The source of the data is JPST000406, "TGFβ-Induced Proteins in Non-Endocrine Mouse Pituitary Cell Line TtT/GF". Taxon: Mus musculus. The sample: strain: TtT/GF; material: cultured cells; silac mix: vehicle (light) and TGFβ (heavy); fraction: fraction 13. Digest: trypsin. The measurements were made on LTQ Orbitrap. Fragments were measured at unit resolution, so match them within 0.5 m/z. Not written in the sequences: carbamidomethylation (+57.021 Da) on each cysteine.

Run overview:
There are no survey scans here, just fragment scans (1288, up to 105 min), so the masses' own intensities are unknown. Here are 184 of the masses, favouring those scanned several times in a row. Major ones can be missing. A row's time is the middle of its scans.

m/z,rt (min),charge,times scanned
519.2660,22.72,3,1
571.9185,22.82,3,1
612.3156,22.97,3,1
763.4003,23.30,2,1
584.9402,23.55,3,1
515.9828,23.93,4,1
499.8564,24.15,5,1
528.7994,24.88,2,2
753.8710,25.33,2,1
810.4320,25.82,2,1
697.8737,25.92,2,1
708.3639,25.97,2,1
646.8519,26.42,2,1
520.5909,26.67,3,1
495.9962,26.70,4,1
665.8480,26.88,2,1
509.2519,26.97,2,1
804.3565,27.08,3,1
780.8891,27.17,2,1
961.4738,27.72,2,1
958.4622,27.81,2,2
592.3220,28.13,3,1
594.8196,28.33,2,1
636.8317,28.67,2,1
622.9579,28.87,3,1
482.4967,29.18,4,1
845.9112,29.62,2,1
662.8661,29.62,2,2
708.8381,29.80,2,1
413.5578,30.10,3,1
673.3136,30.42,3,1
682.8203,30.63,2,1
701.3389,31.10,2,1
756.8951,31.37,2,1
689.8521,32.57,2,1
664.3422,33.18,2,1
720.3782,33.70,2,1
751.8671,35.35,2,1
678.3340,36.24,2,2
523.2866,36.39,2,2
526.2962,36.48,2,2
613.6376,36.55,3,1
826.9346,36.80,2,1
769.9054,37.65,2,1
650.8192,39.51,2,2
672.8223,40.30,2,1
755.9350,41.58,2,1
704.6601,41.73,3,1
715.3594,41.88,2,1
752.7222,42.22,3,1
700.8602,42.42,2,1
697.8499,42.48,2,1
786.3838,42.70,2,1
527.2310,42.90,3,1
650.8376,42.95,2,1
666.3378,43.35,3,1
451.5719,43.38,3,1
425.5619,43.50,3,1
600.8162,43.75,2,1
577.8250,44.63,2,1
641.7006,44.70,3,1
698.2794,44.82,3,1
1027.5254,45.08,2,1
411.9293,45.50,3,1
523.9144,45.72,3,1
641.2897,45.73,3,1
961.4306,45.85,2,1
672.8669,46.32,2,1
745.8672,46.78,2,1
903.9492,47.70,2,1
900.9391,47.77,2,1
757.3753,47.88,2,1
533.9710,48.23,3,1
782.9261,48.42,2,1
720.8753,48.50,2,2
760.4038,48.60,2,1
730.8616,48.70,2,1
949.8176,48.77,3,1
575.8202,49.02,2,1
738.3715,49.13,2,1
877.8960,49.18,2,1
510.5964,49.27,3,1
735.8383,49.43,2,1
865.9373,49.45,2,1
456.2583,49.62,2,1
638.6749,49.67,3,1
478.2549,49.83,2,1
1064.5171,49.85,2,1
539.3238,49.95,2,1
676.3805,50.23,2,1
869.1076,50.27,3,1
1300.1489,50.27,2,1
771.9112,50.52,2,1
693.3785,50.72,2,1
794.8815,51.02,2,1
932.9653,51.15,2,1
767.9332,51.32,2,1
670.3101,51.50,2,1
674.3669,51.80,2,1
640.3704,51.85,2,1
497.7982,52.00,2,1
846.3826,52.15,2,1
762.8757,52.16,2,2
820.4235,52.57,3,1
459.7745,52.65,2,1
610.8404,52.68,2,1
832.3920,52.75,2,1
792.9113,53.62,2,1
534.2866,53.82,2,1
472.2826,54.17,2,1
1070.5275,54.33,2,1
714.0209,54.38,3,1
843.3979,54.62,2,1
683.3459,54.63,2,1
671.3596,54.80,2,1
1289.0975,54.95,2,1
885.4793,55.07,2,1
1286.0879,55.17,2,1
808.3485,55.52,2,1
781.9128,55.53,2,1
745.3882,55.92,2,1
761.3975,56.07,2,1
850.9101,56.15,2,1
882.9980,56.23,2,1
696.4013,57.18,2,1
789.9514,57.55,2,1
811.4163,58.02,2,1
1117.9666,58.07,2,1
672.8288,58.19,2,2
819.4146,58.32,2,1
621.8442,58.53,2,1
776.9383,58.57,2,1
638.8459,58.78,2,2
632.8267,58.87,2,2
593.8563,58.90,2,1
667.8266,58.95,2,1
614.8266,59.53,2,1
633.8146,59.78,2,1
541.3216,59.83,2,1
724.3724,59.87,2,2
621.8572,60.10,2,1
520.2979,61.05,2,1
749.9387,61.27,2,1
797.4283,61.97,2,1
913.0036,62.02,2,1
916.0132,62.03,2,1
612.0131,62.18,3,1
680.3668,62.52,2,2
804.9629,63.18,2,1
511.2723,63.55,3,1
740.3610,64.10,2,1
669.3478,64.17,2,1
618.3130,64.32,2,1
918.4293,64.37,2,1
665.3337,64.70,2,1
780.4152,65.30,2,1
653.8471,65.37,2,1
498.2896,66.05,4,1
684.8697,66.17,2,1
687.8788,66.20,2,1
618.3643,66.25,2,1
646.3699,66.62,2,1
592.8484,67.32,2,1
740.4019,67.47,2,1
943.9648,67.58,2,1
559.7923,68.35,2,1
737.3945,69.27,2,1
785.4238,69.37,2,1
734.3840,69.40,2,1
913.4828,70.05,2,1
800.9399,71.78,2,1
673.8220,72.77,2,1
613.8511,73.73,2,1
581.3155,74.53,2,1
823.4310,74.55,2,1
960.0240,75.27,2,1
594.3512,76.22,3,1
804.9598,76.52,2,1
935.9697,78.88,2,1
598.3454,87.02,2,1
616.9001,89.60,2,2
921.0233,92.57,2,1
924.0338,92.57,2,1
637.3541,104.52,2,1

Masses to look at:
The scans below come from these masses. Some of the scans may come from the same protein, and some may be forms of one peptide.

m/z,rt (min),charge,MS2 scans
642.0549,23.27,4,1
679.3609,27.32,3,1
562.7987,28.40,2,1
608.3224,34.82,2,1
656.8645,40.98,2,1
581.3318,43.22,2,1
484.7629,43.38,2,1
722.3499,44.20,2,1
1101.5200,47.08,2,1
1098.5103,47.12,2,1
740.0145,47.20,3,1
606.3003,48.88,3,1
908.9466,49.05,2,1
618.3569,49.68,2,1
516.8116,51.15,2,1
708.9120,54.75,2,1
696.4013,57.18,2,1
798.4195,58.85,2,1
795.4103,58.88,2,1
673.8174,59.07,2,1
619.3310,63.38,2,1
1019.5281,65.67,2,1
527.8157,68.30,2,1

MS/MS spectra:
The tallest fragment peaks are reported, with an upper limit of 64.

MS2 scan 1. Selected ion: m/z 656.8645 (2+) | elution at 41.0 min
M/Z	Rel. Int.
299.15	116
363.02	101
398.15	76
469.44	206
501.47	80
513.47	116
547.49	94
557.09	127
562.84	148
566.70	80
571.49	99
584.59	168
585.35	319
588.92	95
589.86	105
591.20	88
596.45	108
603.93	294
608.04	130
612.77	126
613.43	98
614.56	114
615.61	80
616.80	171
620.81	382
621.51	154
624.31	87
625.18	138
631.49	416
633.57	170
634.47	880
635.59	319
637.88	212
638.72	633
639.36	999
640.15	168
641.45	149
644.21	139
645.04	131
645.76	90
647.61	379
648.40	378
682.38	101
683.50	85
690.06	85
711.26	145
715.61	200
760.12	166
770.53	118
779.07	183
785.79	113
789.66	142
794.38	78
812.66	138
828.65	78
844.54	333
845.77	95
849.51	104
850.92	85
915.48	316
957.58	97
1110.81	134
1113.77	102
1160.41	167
Matched peaks: 501.47 -> y(4) | 715.61 -> y(6) | 844.54 -> y(7) | 915.48 -> y(8) | 299.15 -> b(3) | 398.15 -> b(4) | 469.44 -> b(5) | 812.66 -> b(8) | 585.35 -> y(5)-NH3 | 794.38 -> b(8)-H2O | 957.58 -> b(9)-H2O | 647.61 -> parent-H2O++
Suggested sequence: VAQVAEITYGQK(+6.02)
Confidence: confident, 99%

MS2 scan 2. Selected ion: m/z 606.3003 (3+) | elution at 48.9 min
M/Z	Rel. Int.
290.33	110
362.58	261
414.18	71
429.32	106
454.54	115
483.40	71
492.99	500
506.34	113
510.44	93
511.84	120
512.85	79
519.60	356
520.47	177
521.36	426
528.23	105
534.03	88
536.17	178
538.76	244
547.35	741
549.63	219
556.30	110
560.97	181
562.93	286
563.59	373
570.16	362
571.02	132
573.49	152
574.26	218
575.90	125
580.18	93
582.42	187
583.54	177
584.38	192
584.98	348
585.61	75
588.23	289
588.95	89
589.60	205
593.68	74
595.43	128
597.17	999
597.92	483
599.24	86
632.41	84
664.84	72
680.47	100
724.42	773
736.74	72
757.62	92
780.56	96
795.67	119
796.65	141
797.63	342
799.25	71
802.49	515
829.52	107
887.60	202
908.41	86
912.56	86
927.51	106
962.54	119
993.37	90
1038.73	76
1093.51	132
Matched peaks: 724.42 -> y(6) | 519.60 -> y(10)++ | 802.49 -> y(15)++ | 521.36 -> b(5) | 780.56 -> b(7) | 908.41 -> b(8) | 483.40 -> b(9)++ | 511.84 -> b(10)++ | 1093.51 -> b(11) | 547.35 -> b(11)++ | 736.74 -> y(14)-H2O++
Suggested sequence: NVLGHMQQGGAPSPFDR(+6.02)
Confidence: confident, 99%

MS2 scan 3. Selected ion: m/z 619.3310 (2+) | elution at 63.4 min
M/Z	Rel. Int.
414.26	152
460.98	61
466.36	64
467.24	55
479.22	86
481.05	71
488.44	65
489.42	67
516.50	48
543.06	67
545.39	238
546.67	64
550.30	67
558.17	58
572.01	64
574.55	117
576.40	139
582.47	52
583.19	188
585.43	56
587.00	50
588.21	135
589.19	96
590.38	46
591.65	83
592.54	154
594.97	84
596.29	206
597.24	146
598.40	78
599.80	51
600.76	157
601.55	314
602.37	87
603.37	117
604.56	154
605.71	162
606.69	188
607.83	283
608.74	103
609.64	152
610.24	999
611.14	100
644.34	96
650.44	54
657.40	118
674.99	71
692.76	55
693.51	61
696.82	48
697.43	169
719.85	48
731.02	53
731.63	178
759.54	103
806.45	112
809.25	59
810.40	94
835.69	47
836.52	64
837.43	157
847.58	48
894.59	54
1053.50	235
Matched peaks: 479.22 -> y(3) | 550.30 -> y(4) | 697.43 -> y(5) | 810.40 -> y(6) | 1053.50 -> y(8) | 759.54 -> b(7) | 610.24 -> parent-H2O++
Suggested sequence: LADQIFAYYK(+6.02)
Confidence: tentative, 60%
Next best: ETLYSVMPGLK (doubtful, 20%)

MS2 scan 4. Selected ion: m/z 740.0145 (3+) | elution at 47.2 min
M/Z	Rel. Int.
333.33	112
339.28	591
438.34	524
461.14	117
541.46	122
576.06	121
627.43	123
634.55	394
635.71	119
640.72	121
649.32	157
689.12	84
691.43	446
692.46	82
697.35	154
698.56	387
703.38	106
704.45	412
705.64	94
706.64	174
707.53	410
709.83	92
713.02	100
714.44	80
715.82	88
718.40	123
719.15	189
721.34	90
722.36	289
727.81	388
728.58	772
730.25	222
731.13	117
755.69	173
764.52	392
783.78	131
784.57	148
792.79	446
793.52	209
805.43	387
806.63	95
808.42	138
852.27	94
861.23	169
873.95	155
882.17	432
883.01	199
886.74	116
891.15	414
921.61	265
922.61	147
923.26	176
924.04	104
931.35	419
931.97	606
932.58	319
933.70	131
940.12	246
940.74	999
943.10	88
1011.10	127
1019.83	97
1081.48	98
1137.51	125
Matched peaks: 339.28 -> y(3) | 438.34 -> y(4) | 634.55 -> y(6) | 691.43 -> y(7) | 805.43 -> y(8) | 1137.51 -> y(11) | 649.32 -> y(12)++ | 861.23 -> y(16)++ | 808.42 -> b(7) | 921.61 -> b(8) | 1081.48 -> b(9) | 541.46 -> b(9)++ | 627.43 -> b(11)++ | 707.53 -> b(12)++ | 764.52 -> b(13)++ | 792.79 -> b(14)++ | 891.15 -> b(16)++ | 940.74 -> b(17)++ | 1019.83 -> b(19)++ | 698.56 -> b(12)-H2O++ | 882.17 -> b(16)-H2O++ | 755.69 -> y(14)++ or b(13)-H2O++ | 635.71 -> y(6) isotope | 692.46 -> y(7) isotope | 922.61 -> b(8) isotope
Suggested sequence: NM(+15.99)VHPNVICDGCNGPVVGTR(+6.02)
Confidence: fairly confident, 95%

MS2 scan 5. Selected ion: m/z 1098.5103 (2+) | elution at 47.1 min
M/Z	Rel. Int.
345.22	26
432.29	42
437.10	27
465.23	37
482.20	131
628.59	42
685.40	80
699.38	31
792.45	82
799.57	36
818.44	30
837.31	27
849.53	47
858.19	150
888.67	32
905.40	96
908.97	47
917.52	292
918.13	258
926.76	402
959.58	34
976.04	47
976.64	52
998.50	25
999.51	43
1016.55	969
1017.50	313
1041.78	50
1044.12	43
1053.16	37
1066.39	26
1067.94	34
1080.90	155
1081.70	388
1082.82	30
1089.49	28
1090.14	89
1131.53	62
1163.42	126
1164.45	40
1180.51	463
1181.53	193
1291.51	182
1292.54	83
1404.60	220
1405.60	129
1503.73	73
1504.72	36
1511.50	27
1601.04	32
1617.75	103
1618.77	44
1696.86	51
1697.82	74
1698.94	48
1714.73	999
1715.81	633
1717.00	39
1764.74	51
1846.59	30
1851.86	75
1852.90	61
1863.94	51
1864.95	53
Matched peaks: 432.29 -> y(4) | 685.40 -> y(7) | 799.57 -> y(8) | 959.58 -> y(9) | 1016.55 -> y(10) | 1131.53 -> y(11) | 1291.51 -> y(12) | 1404.60 -> y(13) | 1503.73 -> y(14) | 1617.75 -> y(15) | 1714.73 -> y(16) | 858.19 -> y(16)++ | 1851.86 -> y(17) | 926.76 -> y(17)++ | 976.04 -> y(18)++ | 345.22 -> b(3) | 482.20 -> b(4) | 792.45 -> b(7) | 905.40 -> b(8) | 1180.51 -> b(10) | 1511.50 -> b(13) | 1764.74 -> b(16) | 1863.94 -> b(17) | 998.50 -> y(10)-H2O | 999.51 -> y(10)-NH3 | 1696.86 -> y(16)-H2O | 1697.82 -> y(16)-NH3 | 917.52 -> y(17)-H2O++ | 465.23 -> b(4)-NH3 | 1163.42 -> b(10)-NH3 | 1089.49 -> parent-H2O++ | 1017.50 -> y(10) isotope | 1164.45 -> b(10)-NH3 isotope | 1181.53 -> b(10) isotope | 1292.54 -> y(12) isotope | 1405.60 -> y(13) isotope | 1504.72 -> y(14) isotope | 1618.77 -> y(15) isotope | 1698.94 -> y(16)-NH3 isotope | 1715.81 -> y(16) isotope | 1852.90 -> y(17) isotope | 1864.95 -> b(17) isotope
Suggested sequence: NMVHPNVICDGCNGPVVGTR
Confidence: confident, 99%

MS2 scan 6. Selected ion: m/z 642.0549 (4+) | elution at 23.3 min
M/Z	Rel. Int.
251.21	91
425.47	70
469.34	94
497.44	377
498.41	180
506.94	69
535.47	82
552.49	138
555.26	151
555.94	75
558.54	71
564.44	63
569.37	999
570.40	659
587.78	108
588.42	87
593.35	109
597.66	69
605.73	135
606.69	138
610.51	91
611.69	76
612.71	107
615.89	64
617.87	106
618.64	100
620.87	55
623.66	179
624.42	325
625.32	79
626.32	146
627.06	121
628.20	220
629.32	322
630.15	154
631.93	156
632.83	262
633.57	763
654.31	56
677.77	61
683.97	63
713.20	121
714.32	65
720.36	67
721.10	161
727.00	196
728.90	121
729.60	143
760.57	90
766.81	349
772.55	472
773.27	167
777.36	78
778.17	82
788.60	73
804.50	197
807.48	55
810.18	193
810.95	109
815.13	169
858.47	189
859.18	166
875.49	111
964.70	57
Matched peaks: 588.42 -> y(5) | 788.60 -> y(7) | 875.49 -> y(8) | 506.94 -> y(9)++ | 728.90 -> y(13)++ | 815.13 -> y(15)++ | 772.55 -> y(22)+++ | 810.18 -> y(23)+++ | 251.21 -> b(2) | 626.32 -> b(6) | 469.34 -> b(9)++ | 555.26 -> b(11)++ | 605.73 -> b(12)++ | 713.20 -> b(7) or b(14)++ | 858.47 -> y(16)++ or y(8)-NH3
Suggested sequence: HLSNSSSHSGDTSQQHSSIAELQK
Confidence: confident, 99%

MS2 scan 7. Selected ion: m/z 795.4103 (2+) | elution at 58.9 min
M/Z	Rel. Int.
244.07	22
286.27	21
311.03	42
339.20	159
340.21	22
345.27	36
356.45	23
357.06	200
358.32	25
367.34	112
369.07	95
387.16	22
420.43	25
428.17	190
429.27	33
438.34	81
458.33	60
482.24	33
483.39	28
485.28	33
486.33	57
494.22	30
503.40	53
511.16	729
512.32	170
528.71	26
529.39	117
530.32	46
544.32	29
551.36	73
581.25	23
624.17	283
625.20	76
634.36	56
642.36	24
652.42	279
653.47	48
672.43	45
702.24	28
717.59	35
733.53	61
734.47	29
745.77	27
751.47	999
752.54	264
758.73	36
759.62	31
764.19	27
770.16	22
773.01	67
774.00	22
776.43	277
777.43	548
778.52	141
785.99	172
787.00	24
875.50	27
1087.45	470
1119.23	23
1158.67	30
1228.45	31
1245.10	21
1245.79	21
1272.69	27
Matched peaks: 345.27 -> y(3) | 458.33 -> y(4) | 717.59 -> y(6) | 875.50 -> y(8) | 438.34 -> y(8)++ | 1087.45 -> y(10) | 544.32 -> y(10)++ | 1158.67 -> y(11) | 1272.69 -> y(12) | 672.43 -> y(13)++ | 503.40 -> b(5) | 1245.79 -> b(12) | 485.28 -> b(5)-H2O | 486.33 -> b(5)-NH3 | 1228.45 -> b(12)-NH3
Suggested sequence: VFANAPDSACVIGLR
Confidence: fairly confident, 90%

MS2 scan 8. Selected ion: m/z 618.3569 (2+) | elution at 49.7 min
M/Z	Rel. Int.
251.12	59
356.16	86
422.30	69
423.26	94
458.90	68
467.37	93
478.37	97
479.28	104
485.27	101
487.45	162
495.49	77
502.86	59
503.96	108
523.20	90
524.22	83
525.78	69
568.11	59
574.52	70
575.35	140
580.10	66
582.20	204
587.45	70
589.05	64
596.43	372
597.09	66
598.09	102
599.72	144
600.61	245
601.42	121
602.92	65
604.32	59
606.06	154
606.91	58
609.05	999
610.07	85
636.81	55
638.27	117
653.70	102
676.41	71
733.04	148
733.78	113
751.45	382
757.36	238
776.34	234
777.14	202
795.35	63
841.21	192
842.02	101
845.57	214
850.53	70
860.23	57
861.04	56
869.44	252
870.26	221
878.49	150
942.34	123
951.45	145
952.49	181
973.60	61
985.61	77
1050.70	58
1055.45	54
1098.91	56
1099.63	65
Matched peaks: 422.30 -> y(3) | 523.20 -> y(4) | 638.27 -> y(5) | 751.45 -> y(6) | 850.53 -> y(7) | 951.45 -> y(8) | 1050.70 -> y(9) | 525.78 -> y(9)++ | 485.27 -> b(5) | 598.09 -> b(6) | 942.34 -> b(9) | 1055.45 -> b(10) | 467.37 -> y(8)-H2O++ or b(5)-H2O | 609.05 -> parent-H2O++
Suggested sequence: ANVTVLDTQIR(+6.02)
Confidence: confident, 99%

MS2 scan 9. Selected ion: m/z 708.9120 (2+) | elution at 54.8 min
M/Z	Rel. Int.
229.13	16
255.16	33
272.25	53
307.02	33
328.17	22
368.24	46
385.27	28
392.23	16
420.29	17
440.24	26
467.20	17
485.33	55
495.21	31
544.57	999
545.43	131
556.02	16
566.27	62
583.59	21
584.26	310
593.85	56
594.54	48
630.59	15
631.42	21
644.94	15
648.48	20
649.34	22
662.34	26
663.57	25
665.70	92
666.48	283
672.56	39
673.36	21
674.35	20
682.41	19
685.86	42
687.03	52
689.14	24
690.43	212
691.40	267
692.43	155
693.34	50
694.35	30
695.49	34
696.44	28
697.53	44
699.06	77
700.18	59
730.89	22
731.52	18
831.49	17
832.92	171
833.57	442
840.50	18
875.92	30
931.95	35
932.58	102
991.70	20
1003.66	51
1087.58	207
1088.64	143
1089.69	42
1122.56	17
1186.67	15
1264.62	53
Matched peaks: 833.57 -> y(8) | 932.58 -> y(9) | 1003.66 -> y(10) | 485.33 -> b(6) | 584.26 -> b(7) | 1264.62 -> b(14) | 467.20 -> b(6)-H2O | 566.27 -> b(7)-H2O
Suggested sequence: GAVDAAVPTNIIAAK(+6.02)
Confidence: confident, 99%

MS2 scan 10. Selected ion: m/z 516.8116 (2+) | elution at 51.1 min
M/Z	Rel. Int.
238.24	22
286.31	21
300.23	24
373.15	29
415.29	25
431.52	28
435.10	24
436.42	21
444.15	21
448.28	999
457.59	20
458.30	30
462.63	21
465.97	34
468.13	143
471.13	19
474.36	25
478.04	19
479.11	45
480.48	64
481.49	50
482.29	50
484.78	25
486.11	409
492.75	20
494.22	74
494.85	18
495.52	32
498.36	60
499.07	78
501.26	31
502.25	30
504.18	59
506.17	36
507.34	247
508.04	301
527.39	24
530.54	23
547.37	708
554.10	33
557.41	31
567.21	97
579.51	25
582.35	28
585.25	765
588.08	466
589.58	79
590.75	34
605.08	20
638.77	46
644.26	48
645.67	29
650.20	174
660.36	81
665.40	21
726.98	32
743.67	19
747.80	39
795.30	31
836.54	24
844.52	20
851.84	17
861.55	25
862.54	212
Matched peaks: 238.24 -> y(2) | 448.28 -> y(4) | 547.37 -> y(5) | 660.36 -> y(6) | 862.54 -> y(8) | 373.15 -> b(4) | 486.11 -> b(5) | 585.25 -> b(6) | 795.30 -> b(8) | 844.52 -> y(8)-H2O | 468.13 -> b(5)-H2O | 567.21 -> b(6)-H2O | 508.04 -> parent-H2O++
Suggested sequence: AVDSLVPIGR(+6.02)
Confidence: confident, 99%

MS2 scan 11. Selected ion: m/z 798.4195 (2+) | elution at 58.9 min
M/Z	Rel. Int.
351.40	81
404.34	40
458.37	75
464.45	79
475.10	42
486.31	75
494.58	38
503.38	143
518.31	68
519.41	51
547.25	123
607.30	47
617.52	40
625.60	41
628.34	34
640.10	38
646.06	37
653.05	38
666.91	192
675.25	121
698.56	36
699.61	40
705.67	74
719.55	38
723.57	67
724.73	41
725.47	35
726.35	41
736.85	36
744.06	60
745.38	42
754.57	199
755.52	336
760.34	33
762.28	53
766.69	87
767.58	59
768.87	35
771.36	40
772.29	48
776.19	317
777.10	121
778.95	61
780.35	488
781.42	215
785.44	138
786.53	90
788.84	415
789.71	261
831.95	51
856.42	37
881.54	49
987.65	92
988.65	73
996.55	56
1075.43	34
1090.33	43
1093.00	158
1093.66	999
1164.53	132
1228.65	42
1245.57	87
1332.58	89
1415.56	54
Relative to scan 7, the neutral mass is about 6.02 Da heavier. Recurring here: that scan's b(5) and b(12). Shifted by that mass: scan 7's y(3) to 351.40, y(4) to 464.45, y(6) to 723.57, y(8) to 881.54, y(10) to 1093.66.
Matched peaks: 351.40 -> y(3) | 464.45 -> y(4) | 723.57 -> y(6) | 881.54 -> y(8) | 996.55 -> y(9) | 1093.66 -> y(10) | 547.25 -> y(10)++ | 1164.53 -> y(11) | 640.10 -> y(12)++ | 675.25 -> y(13)++ | 503.38 -> b(5) | 1245.57 -> b(12) | 486.31 -> b(5)-NH3 | 785.44 -> b(8)-NH3 | 856.42 -> b(9)-NH3 | 1228.65 -> b(12)-NH3 | 404.34 -> a(4) | 724.73 -> y(6) isotope | 786.53 -> b(8)-NH3 isotope
Suggested sequence: VFANAPDSACVIGLR(+6.02)
Confidence: confident, 99%

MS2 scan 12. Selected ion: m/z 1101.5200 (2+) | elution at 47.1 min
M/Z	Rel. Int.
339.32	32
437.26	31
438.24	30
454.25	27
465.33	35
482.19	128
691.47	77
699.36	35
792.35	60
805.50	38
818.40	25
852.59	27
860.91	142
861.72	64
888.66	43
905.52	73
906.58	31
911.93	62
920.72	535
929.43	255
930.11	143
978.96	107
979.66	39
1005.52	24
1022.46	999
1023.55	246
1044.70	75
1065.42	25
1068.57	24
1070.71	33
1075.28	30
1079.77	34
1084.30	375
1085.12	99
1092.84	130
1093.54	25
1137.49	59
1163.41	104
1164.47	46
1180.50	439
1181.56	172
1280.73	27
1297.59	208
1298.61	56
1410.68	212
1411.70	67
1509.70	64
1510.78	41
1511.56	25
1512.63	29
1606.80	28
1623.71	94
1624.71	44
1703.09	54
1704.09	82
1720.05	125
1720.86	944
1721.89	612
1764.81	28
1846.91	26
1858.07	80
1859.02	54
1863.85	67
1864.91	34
Against scan 5, the neutral mass is about 6.02 Da heavier. Shared peaks include that scan's b(4), b(7), b(8), b(10), b(16) and b(17). Moved by the same mass: scan 5's y(7) to 691.47, y(8) to 805.50, y(10) to 1022.46, y(11) to 1137.49, y(12) to 1297.59.
Matched peaks: 339.32 -> y(3) | 691.47 -> y(7) | 805.50 -> y(8) | 1022.46 -> y(10) | 1137.49 -> y(11) | 1297.59 -> y(12) | 1410.68 -> y(13) | 1509.70 -> y(14) | 1623.71 -> y(15) | 1720.86 -> y(16) | 860.91 -> y(16)++ | 1858.07 -> y(17) | 929.43 -> y(17)++ | 978.96 -> y(18)++ | 1044.70 -> y(19)++ | 482.19 -> b(4) | 792.35 -> b(7) | 905.52 -> b(8) | 1065.42 -> b(9) | 1180.50 -> b(10) | 699.36 -> b(12)++ | 1764.81 -> b(16) | 1863.85 -> b(17) | 1005.52 -> y(10)-NH3 | 1606.80 -> y(15)-NH3 | 920.72 -> y(17)-H2O++ | 465.33 -> b(4)-NH3 | 1163.41 -> b(10)-NH3 | 1846.91 -> b(17)-NH3 | 454.25 -> a(4) | 1092.84 -> parent-H2O++ | 906.58 -> b(8) isotope | 1023.55 -> y(10) isotope | 1164.47 -> b(10)-NH3 isotope | 1181.56 -> b(10) isotope | 1298.61 -> y(12) isotope | 1411.70 -> y(13) isotope | 1510.78 -> y(14) isotope | 1624.71 -> y(15) isotope | 1721.89 -> y(16) isotope | 1859.02 -> y(17) isotope | 1864.91 -> b(17) isotope
Suggested sequence: NMVHPNVICDGCNGPVVGTR(+6.02)
Confidence: confident, 99%

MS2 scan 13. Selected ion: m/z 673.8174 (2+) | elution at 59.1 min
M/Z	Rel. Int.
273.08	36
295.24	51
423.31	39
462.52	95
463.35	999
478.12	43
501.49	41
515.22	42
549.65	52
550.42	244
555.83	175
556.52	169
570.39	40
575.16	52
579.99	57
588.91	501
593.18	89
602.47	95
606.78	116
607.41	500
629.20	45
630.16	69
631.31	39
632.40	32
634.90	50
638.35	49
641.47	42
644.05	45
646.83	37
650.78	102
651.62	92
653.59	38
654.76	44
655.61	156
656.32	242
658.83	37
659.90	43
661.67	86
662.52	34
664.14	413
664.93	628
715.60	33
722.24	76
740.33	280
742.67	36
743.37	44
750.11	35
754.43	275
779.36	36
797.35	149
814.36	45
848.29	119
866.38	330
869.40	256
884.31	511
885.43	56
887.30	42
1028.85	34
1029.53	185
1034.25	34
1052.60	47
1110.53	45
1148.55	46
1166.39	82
Matched peaks: 295.24 -> y(2) | 463.35 -> y(4) | 550.42 -> y(5) | 607.41 -> y(6) | 754.43 -> y(7) | 869.40 -> y(8) | 1029.53 -> y(9) | 515.22 -> y(9)++ | 588.91 -> y(10)++ | 478.12 -> b(4) | 593.18 -> b(5) | 740.33 -> b(6) | 797.35 -> b(7) | 884.31 -> b(8) | 1052.60 -> b(10) | 1166.39 -> b(11) | 575.16 -> b(5)-H2O | 722.24 -> b(6)-H2O | 779.36 -> b(7)-H2O | 866.38 -> b(8)-H2O | 1148.55 -> b(11)-H2O | 664.93 -> parent-H2O++ | 885.43 -> b(8) isotope
Suggested sequence: GLFCDFGSPANR(+6.02)
Confidence: confident, 99%

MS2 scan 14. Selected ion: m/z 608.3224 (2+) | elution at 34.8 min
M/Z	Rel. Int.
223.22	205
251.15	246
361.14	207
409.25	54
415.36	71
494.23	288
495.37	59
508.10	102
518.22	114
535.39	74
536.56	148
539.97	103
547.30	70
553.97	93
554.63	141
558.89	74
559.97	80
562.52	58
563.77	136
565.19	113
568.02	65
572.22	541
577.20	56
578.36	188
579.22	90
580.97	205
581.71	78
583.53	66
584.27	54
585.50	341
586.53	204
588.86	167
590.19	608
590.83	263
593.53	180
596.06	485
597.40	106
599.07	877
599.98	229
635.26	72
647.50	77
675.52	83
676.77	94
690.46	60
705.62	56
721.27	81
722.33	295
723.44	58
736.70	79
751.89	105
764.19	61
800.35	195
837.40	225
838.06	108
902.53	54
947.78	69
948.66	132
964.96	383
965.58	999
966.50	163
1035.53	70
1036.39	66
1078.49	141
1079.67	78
Matched peaks: 722.33 -> y(5) | 837.40 -> y(6) | 965.58 -> y(7) | 1078.49 -> y(8) | 539.97 -> y(8)++ | 251.15 -> b(2) | 494.23 -> b(4) | 721.27 -> b(6) | 1035.53 -> b(8) | 518.22 -> b(8)++ | 361.14 -> b(3)-H2O | 223.22 -> a(2) | 599.07 -> parent-H2O++ | 723.44 -> y(5) isotope | 966.50 -> y(7) isotope | 1079.67 -> y(8) isotope
Suggested sequence: HIQDLNWQR(+6.02)
Confidence: fairly confident, 95%

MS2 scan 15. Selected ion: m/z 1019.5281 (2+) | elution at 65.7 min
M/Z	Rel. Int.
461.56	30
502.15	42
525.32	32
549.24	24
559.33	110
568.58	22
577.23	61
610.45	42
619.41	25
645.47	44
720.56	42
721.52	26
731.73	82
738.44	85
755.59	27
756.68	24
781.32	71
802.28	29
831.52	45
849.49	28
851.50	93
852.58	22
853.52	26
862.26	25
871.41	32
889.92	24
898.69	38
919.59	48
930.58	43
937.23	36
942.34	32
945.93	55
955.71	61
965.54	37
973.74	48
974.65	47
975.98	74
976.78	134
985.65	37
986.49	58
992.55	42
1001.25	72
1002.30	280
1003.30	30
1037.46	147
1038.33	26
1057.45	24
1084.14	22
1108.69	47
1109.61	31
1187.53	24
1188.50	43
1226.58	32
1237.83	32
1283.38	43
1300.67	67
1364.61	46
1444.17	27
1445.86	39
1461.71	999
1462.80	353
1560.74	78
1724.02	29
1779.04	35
Matched peaks: 738.44 -> y(6) | 851.50 -> y(7) | 1037.46 -> y(8) | 1364.61 -> y(11) | 1461.71 -> y(12) | 731.73 -> y(12)++ | 1560.74 -> y(13) | 577.23 -> b(6) | 802.28 -> b(8) | 1187.53 -> b(11) | 1300.67 -> b(12) | 559.33 -> b(6)-H2O | 549.24 -> a(6) | 852.58 -> y(7) isotope | 1038.33 -> y(8) isotope | 1462.80 -> y(12) isotope
Suggested sequence: GSVAYVPQQAWIQNDSLR(+6.02)
Confidence: confident, 99%

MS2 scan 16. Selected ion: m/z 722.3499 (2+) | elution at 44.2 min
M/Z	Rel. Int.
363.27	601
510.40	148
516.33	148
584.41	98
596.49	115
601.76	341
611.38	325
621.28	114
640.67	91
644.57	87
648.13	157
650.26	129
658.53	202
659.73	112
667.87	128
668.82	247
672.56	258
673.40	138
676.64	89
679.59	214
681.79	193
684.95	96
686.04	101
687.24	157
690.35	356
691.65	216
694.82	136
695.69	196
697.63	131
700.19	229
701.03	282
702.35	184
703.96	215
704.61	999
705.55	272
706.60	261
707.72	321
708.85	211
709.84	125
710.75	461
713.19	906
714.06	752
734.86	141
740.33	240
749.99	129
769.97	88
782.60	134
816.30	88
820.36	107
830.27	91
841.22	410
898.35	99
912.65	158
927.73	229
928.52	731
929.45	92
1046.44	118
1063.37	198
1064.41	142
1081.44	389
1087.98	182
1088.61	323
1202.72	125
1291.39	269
Matched peaks: 363.27 -> y(3) | 510.40 -> y(4) | 611.38 -> y(5) | 740.33 -> y(6) | 841.22 -> y(7) | 928.52 -> y(8) | 1088.61 -> y(9) | 1202.72 -> y(10) | 601.76 -> y(10)++ | 658.53 -> y(11)++ | 516.33 -> b(5) | 1081.44 -> b(10) | 1291.39 -> b(12) | 816.30 -> b(8)-NH3 | 1063.37 -> b(10)-H2O | 687.24 -> b(7)-NH3 or y(12)++ | 713.19 -> parent-H2O++ | 929.45 -> y(8) isotope
Suggested sequence: AGLNCSTETM(+15.99)PIK(+6.02)
Confidence: confident, 99%

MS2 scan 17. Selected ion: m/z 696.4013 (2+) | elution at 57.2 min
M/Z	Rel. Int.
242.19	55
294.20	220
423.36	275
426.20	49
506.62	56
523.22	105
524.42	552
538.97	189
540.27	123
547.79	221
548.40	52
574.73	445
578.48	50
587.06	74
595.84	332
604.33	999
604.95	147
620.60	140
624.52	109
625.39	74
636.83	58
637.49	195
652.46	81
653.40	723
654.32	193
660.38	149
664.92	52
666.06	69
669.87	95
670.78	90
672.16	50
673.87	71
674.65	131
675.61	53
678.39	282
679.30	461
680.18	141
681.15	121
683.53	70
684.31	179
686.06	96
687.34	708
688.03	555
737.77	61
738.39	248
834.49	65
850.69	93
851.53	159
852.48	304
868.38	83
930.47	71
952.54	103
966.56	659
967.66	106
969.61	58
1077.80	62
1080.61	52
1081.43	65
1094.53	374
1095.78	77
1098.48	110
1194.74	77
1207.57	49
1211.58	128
Matched peaks: 294.20 -> y(2) | 423.36 -> y(3) | 524.42 -> y(4) | 637.49 -> y(5) | 738.39 -> y(6) | 852.48 -> y(7) | 966.56 -> y(8) | 1094.53 -> y(9) | 547.79 -> y(9)++ | 1207.57 -> y(10) | 604.33 -> y(10)++ | 426.20 -> b(4) | 540.27 -> b(5) | 868.38 -> b(8) | 969.61 -> b(9) | 1098.48 -> b(10) | 1211.58 -> b(11) | 834.49 -> y(7)-H2O | 538.97 -> y(9)-H2O++ | 523.22 -> b(5)-NH3 | 851.53 -> b(8)-NH3 | 952.54 -> b(9)-NH3 | 1080.61 -> b(10)-H2O | 1194.74 -> b(11)-NH3 | 687.34 -> parent-H2O++ | 967.66 -> y(8) isotope
Suggested sequence: ALLQNNTLTELR(+6.02)
Confidence: confident, 99%

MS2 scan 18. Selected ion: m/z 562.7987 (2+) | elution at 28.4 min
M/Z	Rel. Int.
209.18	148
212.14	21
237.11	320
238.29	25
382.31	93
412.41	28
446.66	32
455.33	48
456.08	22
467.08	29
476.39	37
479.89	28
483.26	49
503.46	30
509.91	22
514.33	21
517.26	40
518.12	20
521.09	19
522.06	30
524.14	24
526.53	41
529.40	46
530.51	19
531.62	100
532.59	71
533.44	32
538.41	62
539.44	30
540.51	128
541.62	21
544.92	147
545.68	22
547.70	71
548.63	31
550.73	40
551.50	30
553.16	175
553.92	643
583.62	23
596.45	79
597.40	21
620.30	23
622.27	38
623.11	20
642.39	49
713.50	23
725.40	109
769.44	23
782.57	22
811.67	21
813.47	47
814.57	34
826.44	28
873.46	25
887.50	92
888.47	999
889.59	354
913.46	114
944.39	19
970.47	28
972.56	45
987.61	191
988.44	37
Matched peaks: 412.41 -> y(3) | 483.26 -> y(4) | 596.45 -> y(5) | 725.40 -> y(6) | 888.47 -> y(7) | 987.61 -> y(8) | 237.11 -> b(2) | 529.40 -> b(4) | 642.39 -> b(5) | 713.50 -> b(6) | 873.46 -> b(7) | 972.56 -> b(8) | 382.31 -> b(3)-H2O | 209.18 -> a(2) | 553.92 -> parent-H2O++ | 530.51 -> b(4) isotope | 597.40 -> y(5) isotope | 889.59 -> y(7) isotope | 988.44 -> y(8) isotope
Suggested sequence: HVYEIACVK(+6.02)
Confidence: confident, 99%

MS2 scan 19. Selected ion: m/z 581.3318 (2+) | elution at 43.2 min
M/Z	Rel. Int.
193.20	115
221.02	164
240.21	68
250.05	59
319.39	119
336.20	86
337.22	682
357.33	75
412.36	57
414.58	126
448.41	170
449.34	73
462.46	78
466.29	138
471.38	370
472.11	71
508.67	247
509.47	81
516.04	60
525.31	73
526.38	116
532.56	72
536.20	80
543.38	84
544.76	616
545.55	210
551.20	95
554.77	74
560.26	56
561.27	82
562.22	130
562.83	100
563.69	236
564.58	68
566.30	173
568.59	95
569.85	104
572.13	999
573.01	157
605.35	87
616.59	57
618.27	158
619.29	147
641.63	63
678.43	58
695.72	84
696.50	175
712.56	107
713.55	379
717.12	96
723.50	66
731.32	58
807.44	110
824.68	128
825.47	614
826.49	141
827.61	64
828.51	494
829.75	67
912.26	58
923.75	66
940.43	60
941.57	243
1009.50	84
Matched peaks: 240.21 -> y(2) | 337.22 -> y(3) | 466.29 -> y(4) | 713.55 -> y(6) | 357.33 -> y(6)++ | 828.51 -> y(7) | 941.57 -> y(8) | 471.38 -> y(8)++ | 221.02 -> b(2) | 825.47 -> b(7) | 1009.50 -> b(9) | 566.30 -> b(5)-NH3 | 678.43 -> b(6)-H2O | 807.44 -> b(7)-H2O | 193.20 -> a(2) | 696.50 -> b(6) or y(6)-NH3 | 572.13 -> parent-H2O++ | 826.49 -> b(7) isotope
Suggested sequence: GYLDK(+6.02)LEPSK(+6.02)
Confidence: confident, 99%

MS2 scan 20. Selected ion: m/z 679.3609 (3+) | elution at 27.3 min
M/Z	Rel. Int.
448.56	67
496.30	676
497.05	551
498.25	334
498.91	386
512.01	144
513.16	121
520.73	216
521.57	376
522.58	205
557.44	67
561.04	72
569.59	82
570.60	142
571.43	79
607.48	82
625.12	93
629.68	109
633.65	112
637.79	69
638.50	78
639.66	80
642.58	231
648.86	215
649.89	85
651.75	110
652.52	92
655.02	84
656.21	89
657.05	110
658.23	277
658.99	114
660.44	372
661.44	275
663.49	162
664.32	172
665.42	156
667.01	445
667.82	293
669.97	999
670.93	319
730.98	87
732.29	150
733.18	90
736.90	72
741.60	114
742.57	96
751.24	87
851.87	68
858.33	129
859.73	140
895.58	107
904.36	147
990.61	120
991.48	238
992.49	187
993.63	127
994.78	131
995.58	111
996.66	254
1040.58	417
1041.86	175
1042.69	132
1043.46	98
Matched peaks: 996.66 -> y(10) | 498.91 -> y(10)++ | 741.60 -> b(8) | 1040.58 -> b(11) | 569.59 -> b(12)++ | 730.98 -> b(15)++
Suggested sequence: HAPPPAAVNGQPPPEPSAPAK(+6.02)
Confidence: doubtful, 25%

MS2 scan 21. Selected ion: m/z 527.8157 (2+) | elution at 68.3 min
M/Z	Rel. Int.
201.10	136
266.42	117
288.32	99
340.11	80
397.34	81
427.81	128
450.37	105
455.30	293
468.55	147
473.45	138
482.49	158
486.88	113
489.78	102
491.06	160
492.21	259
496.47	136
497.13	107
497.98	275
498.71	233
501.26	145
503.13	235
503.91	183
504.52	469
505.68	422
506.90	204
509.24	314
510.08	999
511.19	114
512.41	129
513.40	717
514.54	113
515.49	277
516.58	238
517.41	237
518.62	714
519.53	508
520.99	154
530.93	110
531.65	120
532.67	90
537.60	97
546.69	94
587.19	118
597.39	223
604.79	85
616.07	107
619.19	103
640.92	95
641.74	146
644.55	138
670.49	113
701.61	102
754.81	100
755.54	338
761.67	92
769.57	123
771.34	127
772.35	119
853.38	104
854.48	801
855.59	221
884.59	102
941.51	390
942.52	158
Matched peaks: 755.54 -> y(6) | 854.48 -> y(7) | 427.81 -> y(7)++ | 941.51 -> y(8) | 201.10 -> b(2) | 771.34 -> b(7)-H2O | 518.62 -> parent-H2O++ | 855.59 -> y(7) isotope | 942.52 -> y(8) isotope
Suggested sequence: ISVNDFIIK(+6.02)
Confidence: confident, 99%

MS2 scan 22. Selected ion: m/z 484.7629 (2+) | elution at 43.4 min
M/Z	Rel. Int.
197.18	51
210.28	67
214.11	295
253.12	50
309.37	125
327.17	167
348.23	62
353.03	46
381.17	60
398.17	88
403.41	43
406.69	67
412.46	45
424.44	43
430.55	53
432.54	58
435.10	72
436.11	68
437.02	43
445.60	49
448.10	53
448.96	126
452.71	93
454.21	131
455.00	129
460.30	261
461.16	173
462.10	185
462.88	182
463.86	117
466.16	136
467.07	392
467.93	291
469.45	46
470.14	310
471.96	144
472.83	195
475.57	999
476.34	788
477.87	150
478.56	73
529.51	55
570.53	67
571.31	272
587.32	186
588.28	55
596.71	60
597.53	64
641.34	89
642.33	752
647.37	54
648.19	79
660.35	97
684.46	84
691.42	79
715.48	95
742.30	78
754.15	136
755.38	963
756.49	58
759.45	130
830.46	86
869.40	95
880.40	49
Matched peaks: 210.28 -> y(2) | 309.37 -> y(3) | 571.31 -> y(5) | 642.33 -> y(6) | 755.38 -> y(7) | 869.40 -> y(8) | 214.11 -> b(2) | 327.17 -> b(3) | 398.17 -> b(4) | 660.35 -> b(6) | 759.45 -> b(7) | 197.18 -> b(2)-NH3 | 381.17 -> b(4)-NH3 | 742.30 -> b(7)-NH3 | 475.57 -> parent-H2O++ | 756.49 -> y(7) isotope
Suggested sequence: VNLAM(+15.99)DVGK(+6.02)
Confidence: confident, 99%

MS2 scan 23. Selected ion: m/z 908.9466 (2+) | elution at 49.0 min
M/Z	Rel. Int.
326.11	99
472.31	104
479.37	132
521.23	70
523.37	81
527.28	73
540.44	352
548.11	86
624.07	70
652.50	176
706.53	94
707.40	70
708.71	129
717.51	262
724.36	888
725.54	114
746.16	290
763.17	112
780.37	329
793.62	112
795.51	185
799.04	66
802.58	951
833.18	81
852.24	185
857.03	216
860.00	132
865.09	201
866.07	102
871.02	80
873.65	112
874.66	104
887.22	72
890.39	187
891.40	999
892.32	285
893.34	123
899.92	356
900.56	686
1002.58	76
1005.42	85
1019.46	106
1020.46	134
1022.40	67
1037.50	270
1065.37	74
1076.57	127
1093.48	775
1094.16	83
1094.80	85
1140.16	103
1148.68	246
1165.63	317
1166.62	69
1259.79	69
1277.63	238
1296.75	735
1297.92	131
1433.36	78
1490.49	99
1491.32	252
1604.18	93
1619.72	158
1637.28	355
Same neutral mass as scan 2, at another charge and at about the same time. The peaks in common include that scan's b(5), b(7), b(11), y(6) and y(15)++.
Matched peaks: 540.44 -> y(4) | 724.36 -> y(6) | 795.51 -> y(7) | 1037.50 -> y(10) | 1165.63 -> y(11) | 1296.75 -> y(12) | 717.51 -> y(13)++ | 1490.49 -> y(14) | 746.16 -> y(14)++ | 802.58 -> y(15)++ | 521.23 -> b(5) | 652.50 -> b(6) | 780.37 -> b(7) | 1022.40 -> b(10) | 1093.48 -> b(11) | 1277.63 -> b(13) | 523.37 -> y(4)-NH3 | 1019.46 -> y(10)-H2O | 1020.46 -> y(10)-NH3 | 793.62 -> y(15)-H2O++ | 890.39 -> b(8)-H2O | 1005.42 -> b(10)-NH3 | 1076.57 -> b(11)-NH3 | 1259.79 -> b(13)-H2O | 1619.72 -> b(16)-NH3 | 852.24 -> y(16)++ or y(8) | 899.92 -> parent-H2O++ | 725.54 -> y(6) isotope | 1166.62 -> y(11) isotope | 1297.92 -> y(12) isotope
Suggested sequence: NVLGHMQQGGAPSPFDR(+6.02)
Confidence: confident, 99%

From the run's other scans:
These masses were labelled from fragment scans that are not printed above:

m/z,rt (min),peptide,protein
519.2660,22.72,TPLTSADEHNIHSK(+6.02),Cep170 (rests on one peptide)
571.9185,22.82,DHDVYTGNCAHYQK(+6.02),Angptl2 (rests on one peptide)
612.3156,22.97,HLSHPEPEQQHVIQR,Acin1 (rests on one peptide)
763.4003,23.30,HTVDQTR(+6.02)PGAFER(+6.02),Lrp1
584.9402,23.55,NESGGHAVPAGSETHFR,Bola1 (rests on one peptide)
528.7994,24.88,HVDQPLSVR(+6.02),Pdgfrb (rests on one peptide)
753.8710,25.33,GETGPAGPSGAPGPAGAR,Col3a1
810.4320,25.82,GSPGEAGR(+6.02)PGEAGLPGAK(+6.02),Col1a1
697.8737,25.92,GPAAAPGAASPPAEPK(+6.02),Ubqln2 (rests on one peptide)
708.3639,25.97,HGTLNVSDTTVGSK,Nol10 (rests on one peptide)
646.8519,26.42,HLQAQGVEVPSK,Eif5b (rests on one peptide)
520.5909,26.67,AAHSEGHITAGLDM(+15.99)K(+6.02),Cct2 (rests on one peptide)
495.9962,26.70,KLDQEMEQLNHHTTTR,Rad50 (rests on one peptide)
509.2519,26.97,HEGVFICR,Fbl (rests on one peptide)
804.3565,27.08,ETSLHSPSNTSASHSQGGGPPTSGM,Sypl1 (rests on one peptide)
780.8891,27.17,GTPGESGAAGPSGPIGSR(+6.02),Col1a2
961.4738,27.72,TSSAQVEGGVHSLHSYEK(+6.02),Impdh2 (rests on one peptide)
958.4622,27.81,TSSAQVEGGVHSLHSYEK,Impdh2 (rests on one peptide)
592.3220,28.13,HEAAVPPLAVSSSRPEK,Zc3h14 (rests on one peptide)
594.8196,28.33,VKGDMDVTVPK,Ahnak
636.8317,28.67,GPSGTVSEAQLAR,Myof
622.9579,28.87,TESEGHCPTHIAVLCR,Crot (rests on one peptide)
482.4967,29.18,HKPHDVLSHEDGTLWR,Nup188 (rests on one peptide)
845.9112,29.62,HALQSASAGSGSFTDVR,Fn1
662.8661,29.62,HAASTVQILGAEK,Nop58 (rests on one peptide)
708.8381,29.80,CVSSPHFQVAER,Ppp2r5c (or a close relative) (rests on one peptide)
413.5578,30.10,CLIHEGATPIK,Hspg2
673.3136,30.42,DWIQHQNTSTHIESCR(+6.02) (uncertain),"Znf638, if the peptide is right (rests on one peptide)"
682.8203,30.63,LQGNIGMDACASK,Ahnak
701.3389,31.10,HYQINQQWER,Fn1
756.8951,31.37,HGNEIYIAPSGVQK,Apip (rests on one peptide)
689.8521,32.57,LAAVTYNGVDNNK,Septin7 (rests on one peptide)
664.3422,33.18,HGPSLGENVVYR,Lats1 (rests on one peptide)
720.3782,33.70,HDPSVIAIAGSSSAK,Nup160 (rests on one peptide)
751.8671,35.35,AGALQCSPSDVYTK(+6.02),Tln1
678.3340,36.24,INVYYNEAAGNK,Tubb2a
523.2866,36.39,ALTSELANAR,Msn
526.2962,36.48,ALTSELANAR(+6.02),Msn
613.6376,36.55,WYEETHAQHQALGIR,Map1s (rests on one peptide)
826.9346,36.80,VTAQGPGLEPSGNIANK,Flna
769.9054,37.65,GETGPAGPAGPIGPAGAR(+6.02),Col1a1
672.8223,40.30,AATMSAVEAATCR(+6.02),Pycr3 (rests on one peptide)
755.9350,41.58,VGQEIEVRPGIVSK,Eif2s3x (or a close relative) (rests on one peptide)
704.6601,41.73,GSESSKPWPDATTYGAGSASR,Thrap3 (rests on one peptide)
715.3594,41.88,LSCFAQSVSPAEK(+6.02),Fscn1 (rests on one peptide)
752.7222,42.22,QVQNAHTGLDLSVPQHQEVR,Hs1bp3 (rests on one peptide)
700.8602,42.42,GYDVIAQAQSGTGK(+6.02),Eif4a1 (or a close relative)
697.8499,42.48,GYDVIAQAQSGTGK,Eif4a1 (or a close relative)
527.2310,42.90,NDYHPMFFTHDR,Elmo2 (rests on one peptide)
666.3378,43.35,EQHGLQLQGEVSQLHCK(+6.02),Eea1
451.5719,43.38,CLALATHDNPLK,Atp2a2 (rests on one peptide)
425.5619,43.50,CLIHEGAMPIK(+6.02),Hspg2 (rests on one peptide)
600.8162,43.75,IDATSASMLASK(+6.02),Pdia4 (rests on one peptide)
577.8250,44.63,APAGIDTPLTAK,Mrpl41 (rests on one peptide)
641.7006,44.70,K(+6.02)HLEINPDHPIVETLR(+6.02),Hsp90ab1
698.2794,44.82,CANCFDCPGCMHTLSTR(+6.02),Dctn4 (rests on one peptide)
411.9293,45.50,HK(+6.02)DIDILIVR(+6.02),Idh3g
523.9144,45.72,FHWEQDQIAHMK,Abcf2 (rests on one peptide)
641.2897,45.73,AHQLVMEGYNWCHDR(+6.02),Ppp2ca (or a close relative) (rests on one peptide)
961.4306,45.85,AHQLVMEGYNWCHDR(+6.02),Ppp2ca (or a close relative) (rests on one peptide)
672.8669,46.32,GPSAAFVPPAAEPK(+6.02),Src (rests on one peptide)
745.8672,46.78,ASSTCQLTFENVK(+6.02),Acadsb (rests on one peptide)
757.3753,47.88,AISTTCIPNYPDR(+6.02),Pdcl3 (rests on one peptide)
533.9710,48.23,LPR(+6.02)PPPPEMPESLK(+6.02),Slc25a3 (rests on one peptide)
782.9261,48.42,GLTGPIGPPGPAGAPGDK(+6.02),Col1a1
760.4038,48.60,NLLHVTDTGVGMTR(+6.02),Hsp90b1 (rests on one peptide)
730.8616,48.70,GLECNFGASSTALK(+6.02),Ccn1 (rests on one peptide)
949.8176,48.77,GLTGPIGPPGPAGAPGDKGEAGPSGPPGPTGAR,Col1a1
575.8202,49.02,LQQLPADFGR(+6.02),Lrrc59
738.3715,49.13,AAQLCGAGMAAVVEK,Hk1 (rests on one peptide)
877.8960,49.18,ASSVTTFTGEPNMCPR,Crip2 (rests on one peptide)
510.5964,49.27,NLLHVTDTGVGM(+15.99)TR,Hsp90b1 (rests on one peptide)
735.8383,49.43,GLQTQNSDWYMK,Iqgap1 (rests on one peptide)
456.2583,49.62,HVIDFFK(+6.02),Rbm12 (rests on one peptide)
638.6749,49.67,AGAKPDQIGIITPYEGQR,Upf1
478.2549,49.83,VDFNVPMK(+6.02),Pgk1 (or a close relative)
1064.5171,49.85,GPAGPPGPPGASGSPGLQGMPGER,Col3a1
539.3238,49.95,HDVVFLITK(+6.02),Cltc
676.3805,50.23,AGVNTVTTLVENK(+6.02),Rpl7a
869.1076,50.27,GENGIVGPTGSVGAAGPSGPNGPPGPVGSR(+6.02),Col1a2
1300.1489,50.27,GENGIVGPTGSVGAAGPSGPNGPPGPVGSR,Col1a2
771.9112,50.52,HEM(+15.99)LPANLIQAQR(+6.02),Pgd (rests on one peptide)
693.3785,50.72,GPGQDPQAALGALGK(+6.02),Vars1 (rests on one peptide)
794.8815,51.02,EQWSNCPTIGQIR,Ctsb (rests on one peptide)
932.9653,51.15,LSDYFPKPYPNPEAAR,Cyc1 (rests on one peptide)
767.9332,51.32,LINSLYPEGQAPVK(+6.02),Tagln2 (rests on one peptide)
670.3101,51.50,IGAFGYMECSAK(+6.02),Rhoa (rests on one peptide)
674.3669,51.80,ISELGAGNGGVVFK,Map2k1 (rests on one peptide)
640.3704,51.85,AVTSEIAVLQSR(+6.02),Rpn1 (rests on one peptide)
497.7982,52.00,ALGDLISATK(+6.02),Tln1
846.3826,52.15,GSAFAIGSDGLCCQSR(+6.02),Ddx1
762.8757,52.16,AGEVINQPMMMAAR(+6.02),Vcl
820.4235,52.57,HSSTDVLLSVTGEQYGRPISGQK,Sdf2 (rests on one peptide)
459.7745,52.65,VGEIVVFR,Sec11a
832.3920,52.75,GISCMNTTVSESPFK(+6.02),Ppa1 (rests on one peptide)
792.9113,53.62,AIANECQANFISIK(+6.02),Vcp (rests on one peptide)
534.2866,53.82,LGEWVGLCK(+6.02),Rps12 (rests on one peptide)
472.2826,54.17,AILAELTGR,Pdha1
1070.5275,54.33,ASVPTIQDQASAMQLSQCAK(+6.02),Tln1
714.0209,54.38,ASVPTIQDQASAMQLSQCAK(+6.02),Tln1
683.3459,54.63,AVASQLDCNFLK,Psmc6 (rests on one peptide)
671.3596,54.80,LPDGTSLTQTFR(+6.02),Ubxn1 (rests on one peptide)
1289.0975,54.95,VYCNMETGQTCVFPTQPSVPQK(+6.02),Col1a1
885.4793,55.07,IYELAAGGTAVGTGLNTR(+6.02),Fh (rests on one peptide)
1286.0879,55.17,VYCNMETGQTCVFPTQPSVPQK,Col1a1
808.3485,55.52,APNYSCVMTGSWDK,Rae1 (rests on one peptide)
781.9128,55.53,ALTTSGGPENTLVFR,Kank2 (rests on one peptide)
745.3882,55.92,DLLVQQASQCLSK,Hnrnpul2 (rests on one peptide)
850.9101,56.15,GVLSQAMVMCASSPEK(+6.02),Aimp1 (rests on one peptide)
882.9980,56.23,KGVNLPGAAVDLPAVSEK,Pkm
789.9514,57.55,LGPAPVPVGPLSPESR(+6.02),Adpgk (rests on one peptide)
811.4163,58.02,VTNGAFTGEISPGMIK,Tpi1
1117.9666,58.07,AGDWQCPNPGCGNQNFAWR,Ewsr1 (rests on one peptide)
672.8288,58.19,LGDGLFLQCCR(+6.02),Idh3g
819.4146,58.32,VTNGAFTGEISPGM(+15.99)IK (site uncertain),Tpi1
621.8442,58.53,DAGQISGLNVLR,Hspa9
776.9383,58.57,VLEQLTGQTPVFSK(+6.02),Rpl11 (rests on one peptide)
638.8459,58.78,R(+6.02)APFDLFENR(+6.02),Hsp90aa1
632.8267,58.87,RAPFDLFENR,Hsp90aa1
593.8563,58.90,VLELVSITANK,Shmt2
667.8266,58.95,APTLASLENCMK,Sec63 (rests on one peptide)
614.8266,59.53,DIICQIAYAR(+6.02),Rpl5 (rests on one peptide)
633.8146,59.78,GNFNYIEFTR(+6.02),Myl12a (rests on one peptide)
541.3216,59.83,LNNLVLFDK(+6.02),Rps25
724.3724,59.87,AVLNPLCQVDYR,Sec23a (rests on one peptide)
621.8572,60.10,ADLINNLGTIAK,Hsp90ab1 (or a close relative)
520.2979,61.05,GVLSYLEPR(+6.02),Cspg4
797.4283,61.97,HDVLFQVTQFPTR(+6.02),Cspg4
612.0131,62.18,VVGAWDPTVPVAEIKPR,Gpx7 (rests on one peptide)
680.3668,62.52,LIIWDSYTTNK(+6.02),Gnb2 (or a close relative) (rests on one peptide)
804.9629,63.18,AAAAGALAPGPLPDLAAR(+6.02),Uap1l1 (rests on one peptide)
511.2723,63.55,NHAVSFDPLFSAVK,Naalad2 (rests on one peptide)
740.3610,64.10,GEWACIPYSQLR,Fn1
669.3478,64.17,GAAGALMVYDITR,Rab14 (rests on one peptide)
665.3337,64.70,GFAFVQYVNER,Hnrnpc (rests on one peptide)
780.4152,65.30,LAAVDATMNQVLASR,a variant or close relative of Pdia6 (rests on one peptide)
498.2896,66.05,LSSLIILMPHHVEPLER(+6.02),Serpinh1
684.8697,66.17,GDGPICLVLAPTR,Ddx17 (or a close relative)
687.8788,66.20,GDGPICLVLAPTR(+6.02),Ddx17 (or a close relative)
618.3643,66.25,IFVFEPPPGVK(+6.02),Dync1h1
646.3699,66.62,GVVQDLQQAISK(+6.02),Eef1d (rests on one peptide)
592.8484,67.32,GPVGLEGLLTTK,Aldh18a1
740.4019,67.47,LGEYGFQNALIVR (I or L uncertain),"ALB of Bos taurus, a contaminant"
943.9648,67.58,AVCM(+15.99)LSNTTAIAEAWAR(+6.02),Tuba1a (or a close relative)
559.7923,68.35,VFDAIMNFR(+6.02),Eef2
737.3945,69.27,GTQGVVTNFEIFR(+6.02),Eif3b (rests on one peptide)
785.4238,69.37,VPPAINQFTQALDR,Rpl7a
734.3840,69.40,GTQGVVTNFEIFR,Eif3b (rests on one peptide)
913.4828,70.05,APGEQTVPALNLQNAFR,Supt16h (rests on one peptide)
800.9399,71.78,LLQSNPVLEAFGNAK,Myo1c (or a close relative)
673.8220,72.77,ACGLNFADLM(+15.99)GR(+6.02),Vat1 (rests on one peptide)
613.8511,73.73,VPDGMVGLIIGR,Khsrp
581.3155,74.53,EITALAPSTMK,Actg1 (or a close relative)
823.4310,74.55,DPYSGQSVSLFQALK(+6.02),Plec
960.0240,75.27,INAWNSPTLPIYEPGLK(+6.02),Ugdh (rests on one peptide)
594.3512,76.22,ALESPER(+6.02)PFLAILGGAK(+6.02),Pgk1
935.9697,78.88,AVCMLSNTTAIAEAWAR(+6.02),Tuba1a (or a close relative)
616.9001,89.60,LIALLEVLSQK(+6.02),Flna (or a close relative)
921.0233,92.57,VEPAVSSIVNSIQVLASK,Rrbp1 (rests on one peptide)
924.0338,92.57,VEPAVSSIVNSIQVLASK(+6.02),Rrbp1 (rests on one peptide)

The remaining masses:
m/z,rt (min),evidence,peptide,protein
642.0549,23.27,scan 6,HLSNSSSHSGDTSQQHSSIAELQK,Abcc1
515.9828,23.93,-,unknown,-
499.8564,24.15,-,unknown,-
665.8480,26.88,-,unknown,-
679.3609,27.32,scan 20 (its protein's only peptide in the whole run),HAPPPAAVNGQPPPEPSAPAK(+6.02) (only a guess),"Larp1, if the peptide is right (rests on one peptide)"
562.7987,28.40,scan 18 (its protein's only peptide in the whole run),HVYEIACVK(+6.02),Mrpl11 (rests on one peptide)
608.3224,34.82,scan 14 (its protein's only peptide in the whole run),HIQDLNWQR(+6.02),Bcas2 (rests on one peptide)
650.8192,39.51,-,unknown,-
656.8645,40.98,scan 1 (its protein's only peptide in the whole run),VAQVAEITYGQK(+6.02),Erlin2 (rests on one peptide)
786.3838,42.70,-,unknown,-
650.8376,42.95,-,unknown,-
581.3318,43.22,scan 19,GYLDK(+6.02)LEPSK(+6.02),Atp5f1a
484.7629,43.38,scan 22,VNLAM(+15.99)DVGK(+6.02),Pkm
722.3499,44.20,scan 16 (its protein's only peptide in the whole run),AGLNCSTETM(+15.99)PIK(+6.02),Eif2s1 (rests on one peptide)
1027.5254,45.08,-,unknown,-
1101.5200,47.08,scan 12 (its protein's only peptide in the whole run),NMVHPNVICDGCNGPVVGTR(+6.02),Sqstm1 (rests on one peptide)
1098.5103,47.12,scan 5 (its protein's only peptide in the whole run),NMVHPNVICDGCNGPVVGTR,Sqstm1 (rests on one peptide)
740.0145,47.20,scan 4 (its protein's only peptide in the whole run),NM(+15.99)VHPNVICDGCNGPVVGTR(+6.02),Sqstm1 (rests on one peptide)
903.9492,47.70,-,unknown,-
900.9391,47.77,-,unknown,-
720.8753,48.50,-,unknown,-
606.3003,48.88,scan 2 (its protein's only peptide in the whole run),NVLGHMQQGGAPSPFDR(+6.02),Pfkp (rests on one peptide)
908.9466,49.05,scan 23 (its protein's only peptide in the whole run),NVLGHMQQGGAPSPFDR(+6.02),Pfkp (rests on one peptide)
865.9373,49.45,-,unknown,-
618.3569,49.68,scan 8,ANVTVLDTQIR(+6.02),Myof
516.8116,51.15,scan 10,AVDSLVPIGR(+6.02),Atp5f1a
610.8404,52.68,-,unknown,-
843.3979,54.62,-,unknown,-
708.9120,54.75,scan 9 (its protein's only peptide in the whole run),GAVDAAVPTNIIAAK(+6.02),Atp6v1h (rests on one peptide)
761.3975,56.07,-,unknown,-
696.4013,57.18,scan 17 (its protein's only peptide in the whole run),ALLQNNTLTELR(+6.02),Lmod1 (rests on one peptide)
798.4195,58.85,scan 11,VFANAPDSACVIGLR(+6.02),Pfkl
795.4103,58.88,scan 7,VFANAPDSACVIGLR,Pfkl
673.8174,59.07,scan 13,GLFCDFGSPANR(+6.02),Ccn2
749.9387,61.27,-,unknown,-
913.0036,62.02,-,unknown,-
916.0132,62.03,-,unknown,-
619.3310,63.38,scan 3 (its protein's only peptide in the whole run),LADQIFAYYK(+6.02) (uncertain),"Cyfip1 (or a close relative), if the peptide is right (rests on one peptide)"
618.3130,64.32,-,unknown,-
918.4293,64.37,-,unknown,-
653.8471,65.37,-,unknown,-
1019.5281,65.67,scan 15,GSVAYVPQQAWIQNDSLR(+6.02),Abcc1
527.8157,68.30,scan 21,ISVNDFIIK(+6.02),Dlat
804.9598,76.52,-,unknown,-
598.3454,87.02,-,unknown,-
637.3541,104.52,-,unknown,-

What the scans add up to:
- Scans 6 and 15: 2 peptides of Multidrug resistance-associated protein 1 (Abcc1, O35379). These scans cover residues 706-723 and 910-933 of its 1528 residues.
- Scans 10 and 19: 2 peptides of ATP synthase F(1) complex subunit alpha, mitochondrial (Atp5f1a, Q03265). These scans cover residues 195-204 and 494-503 of its 553 residues.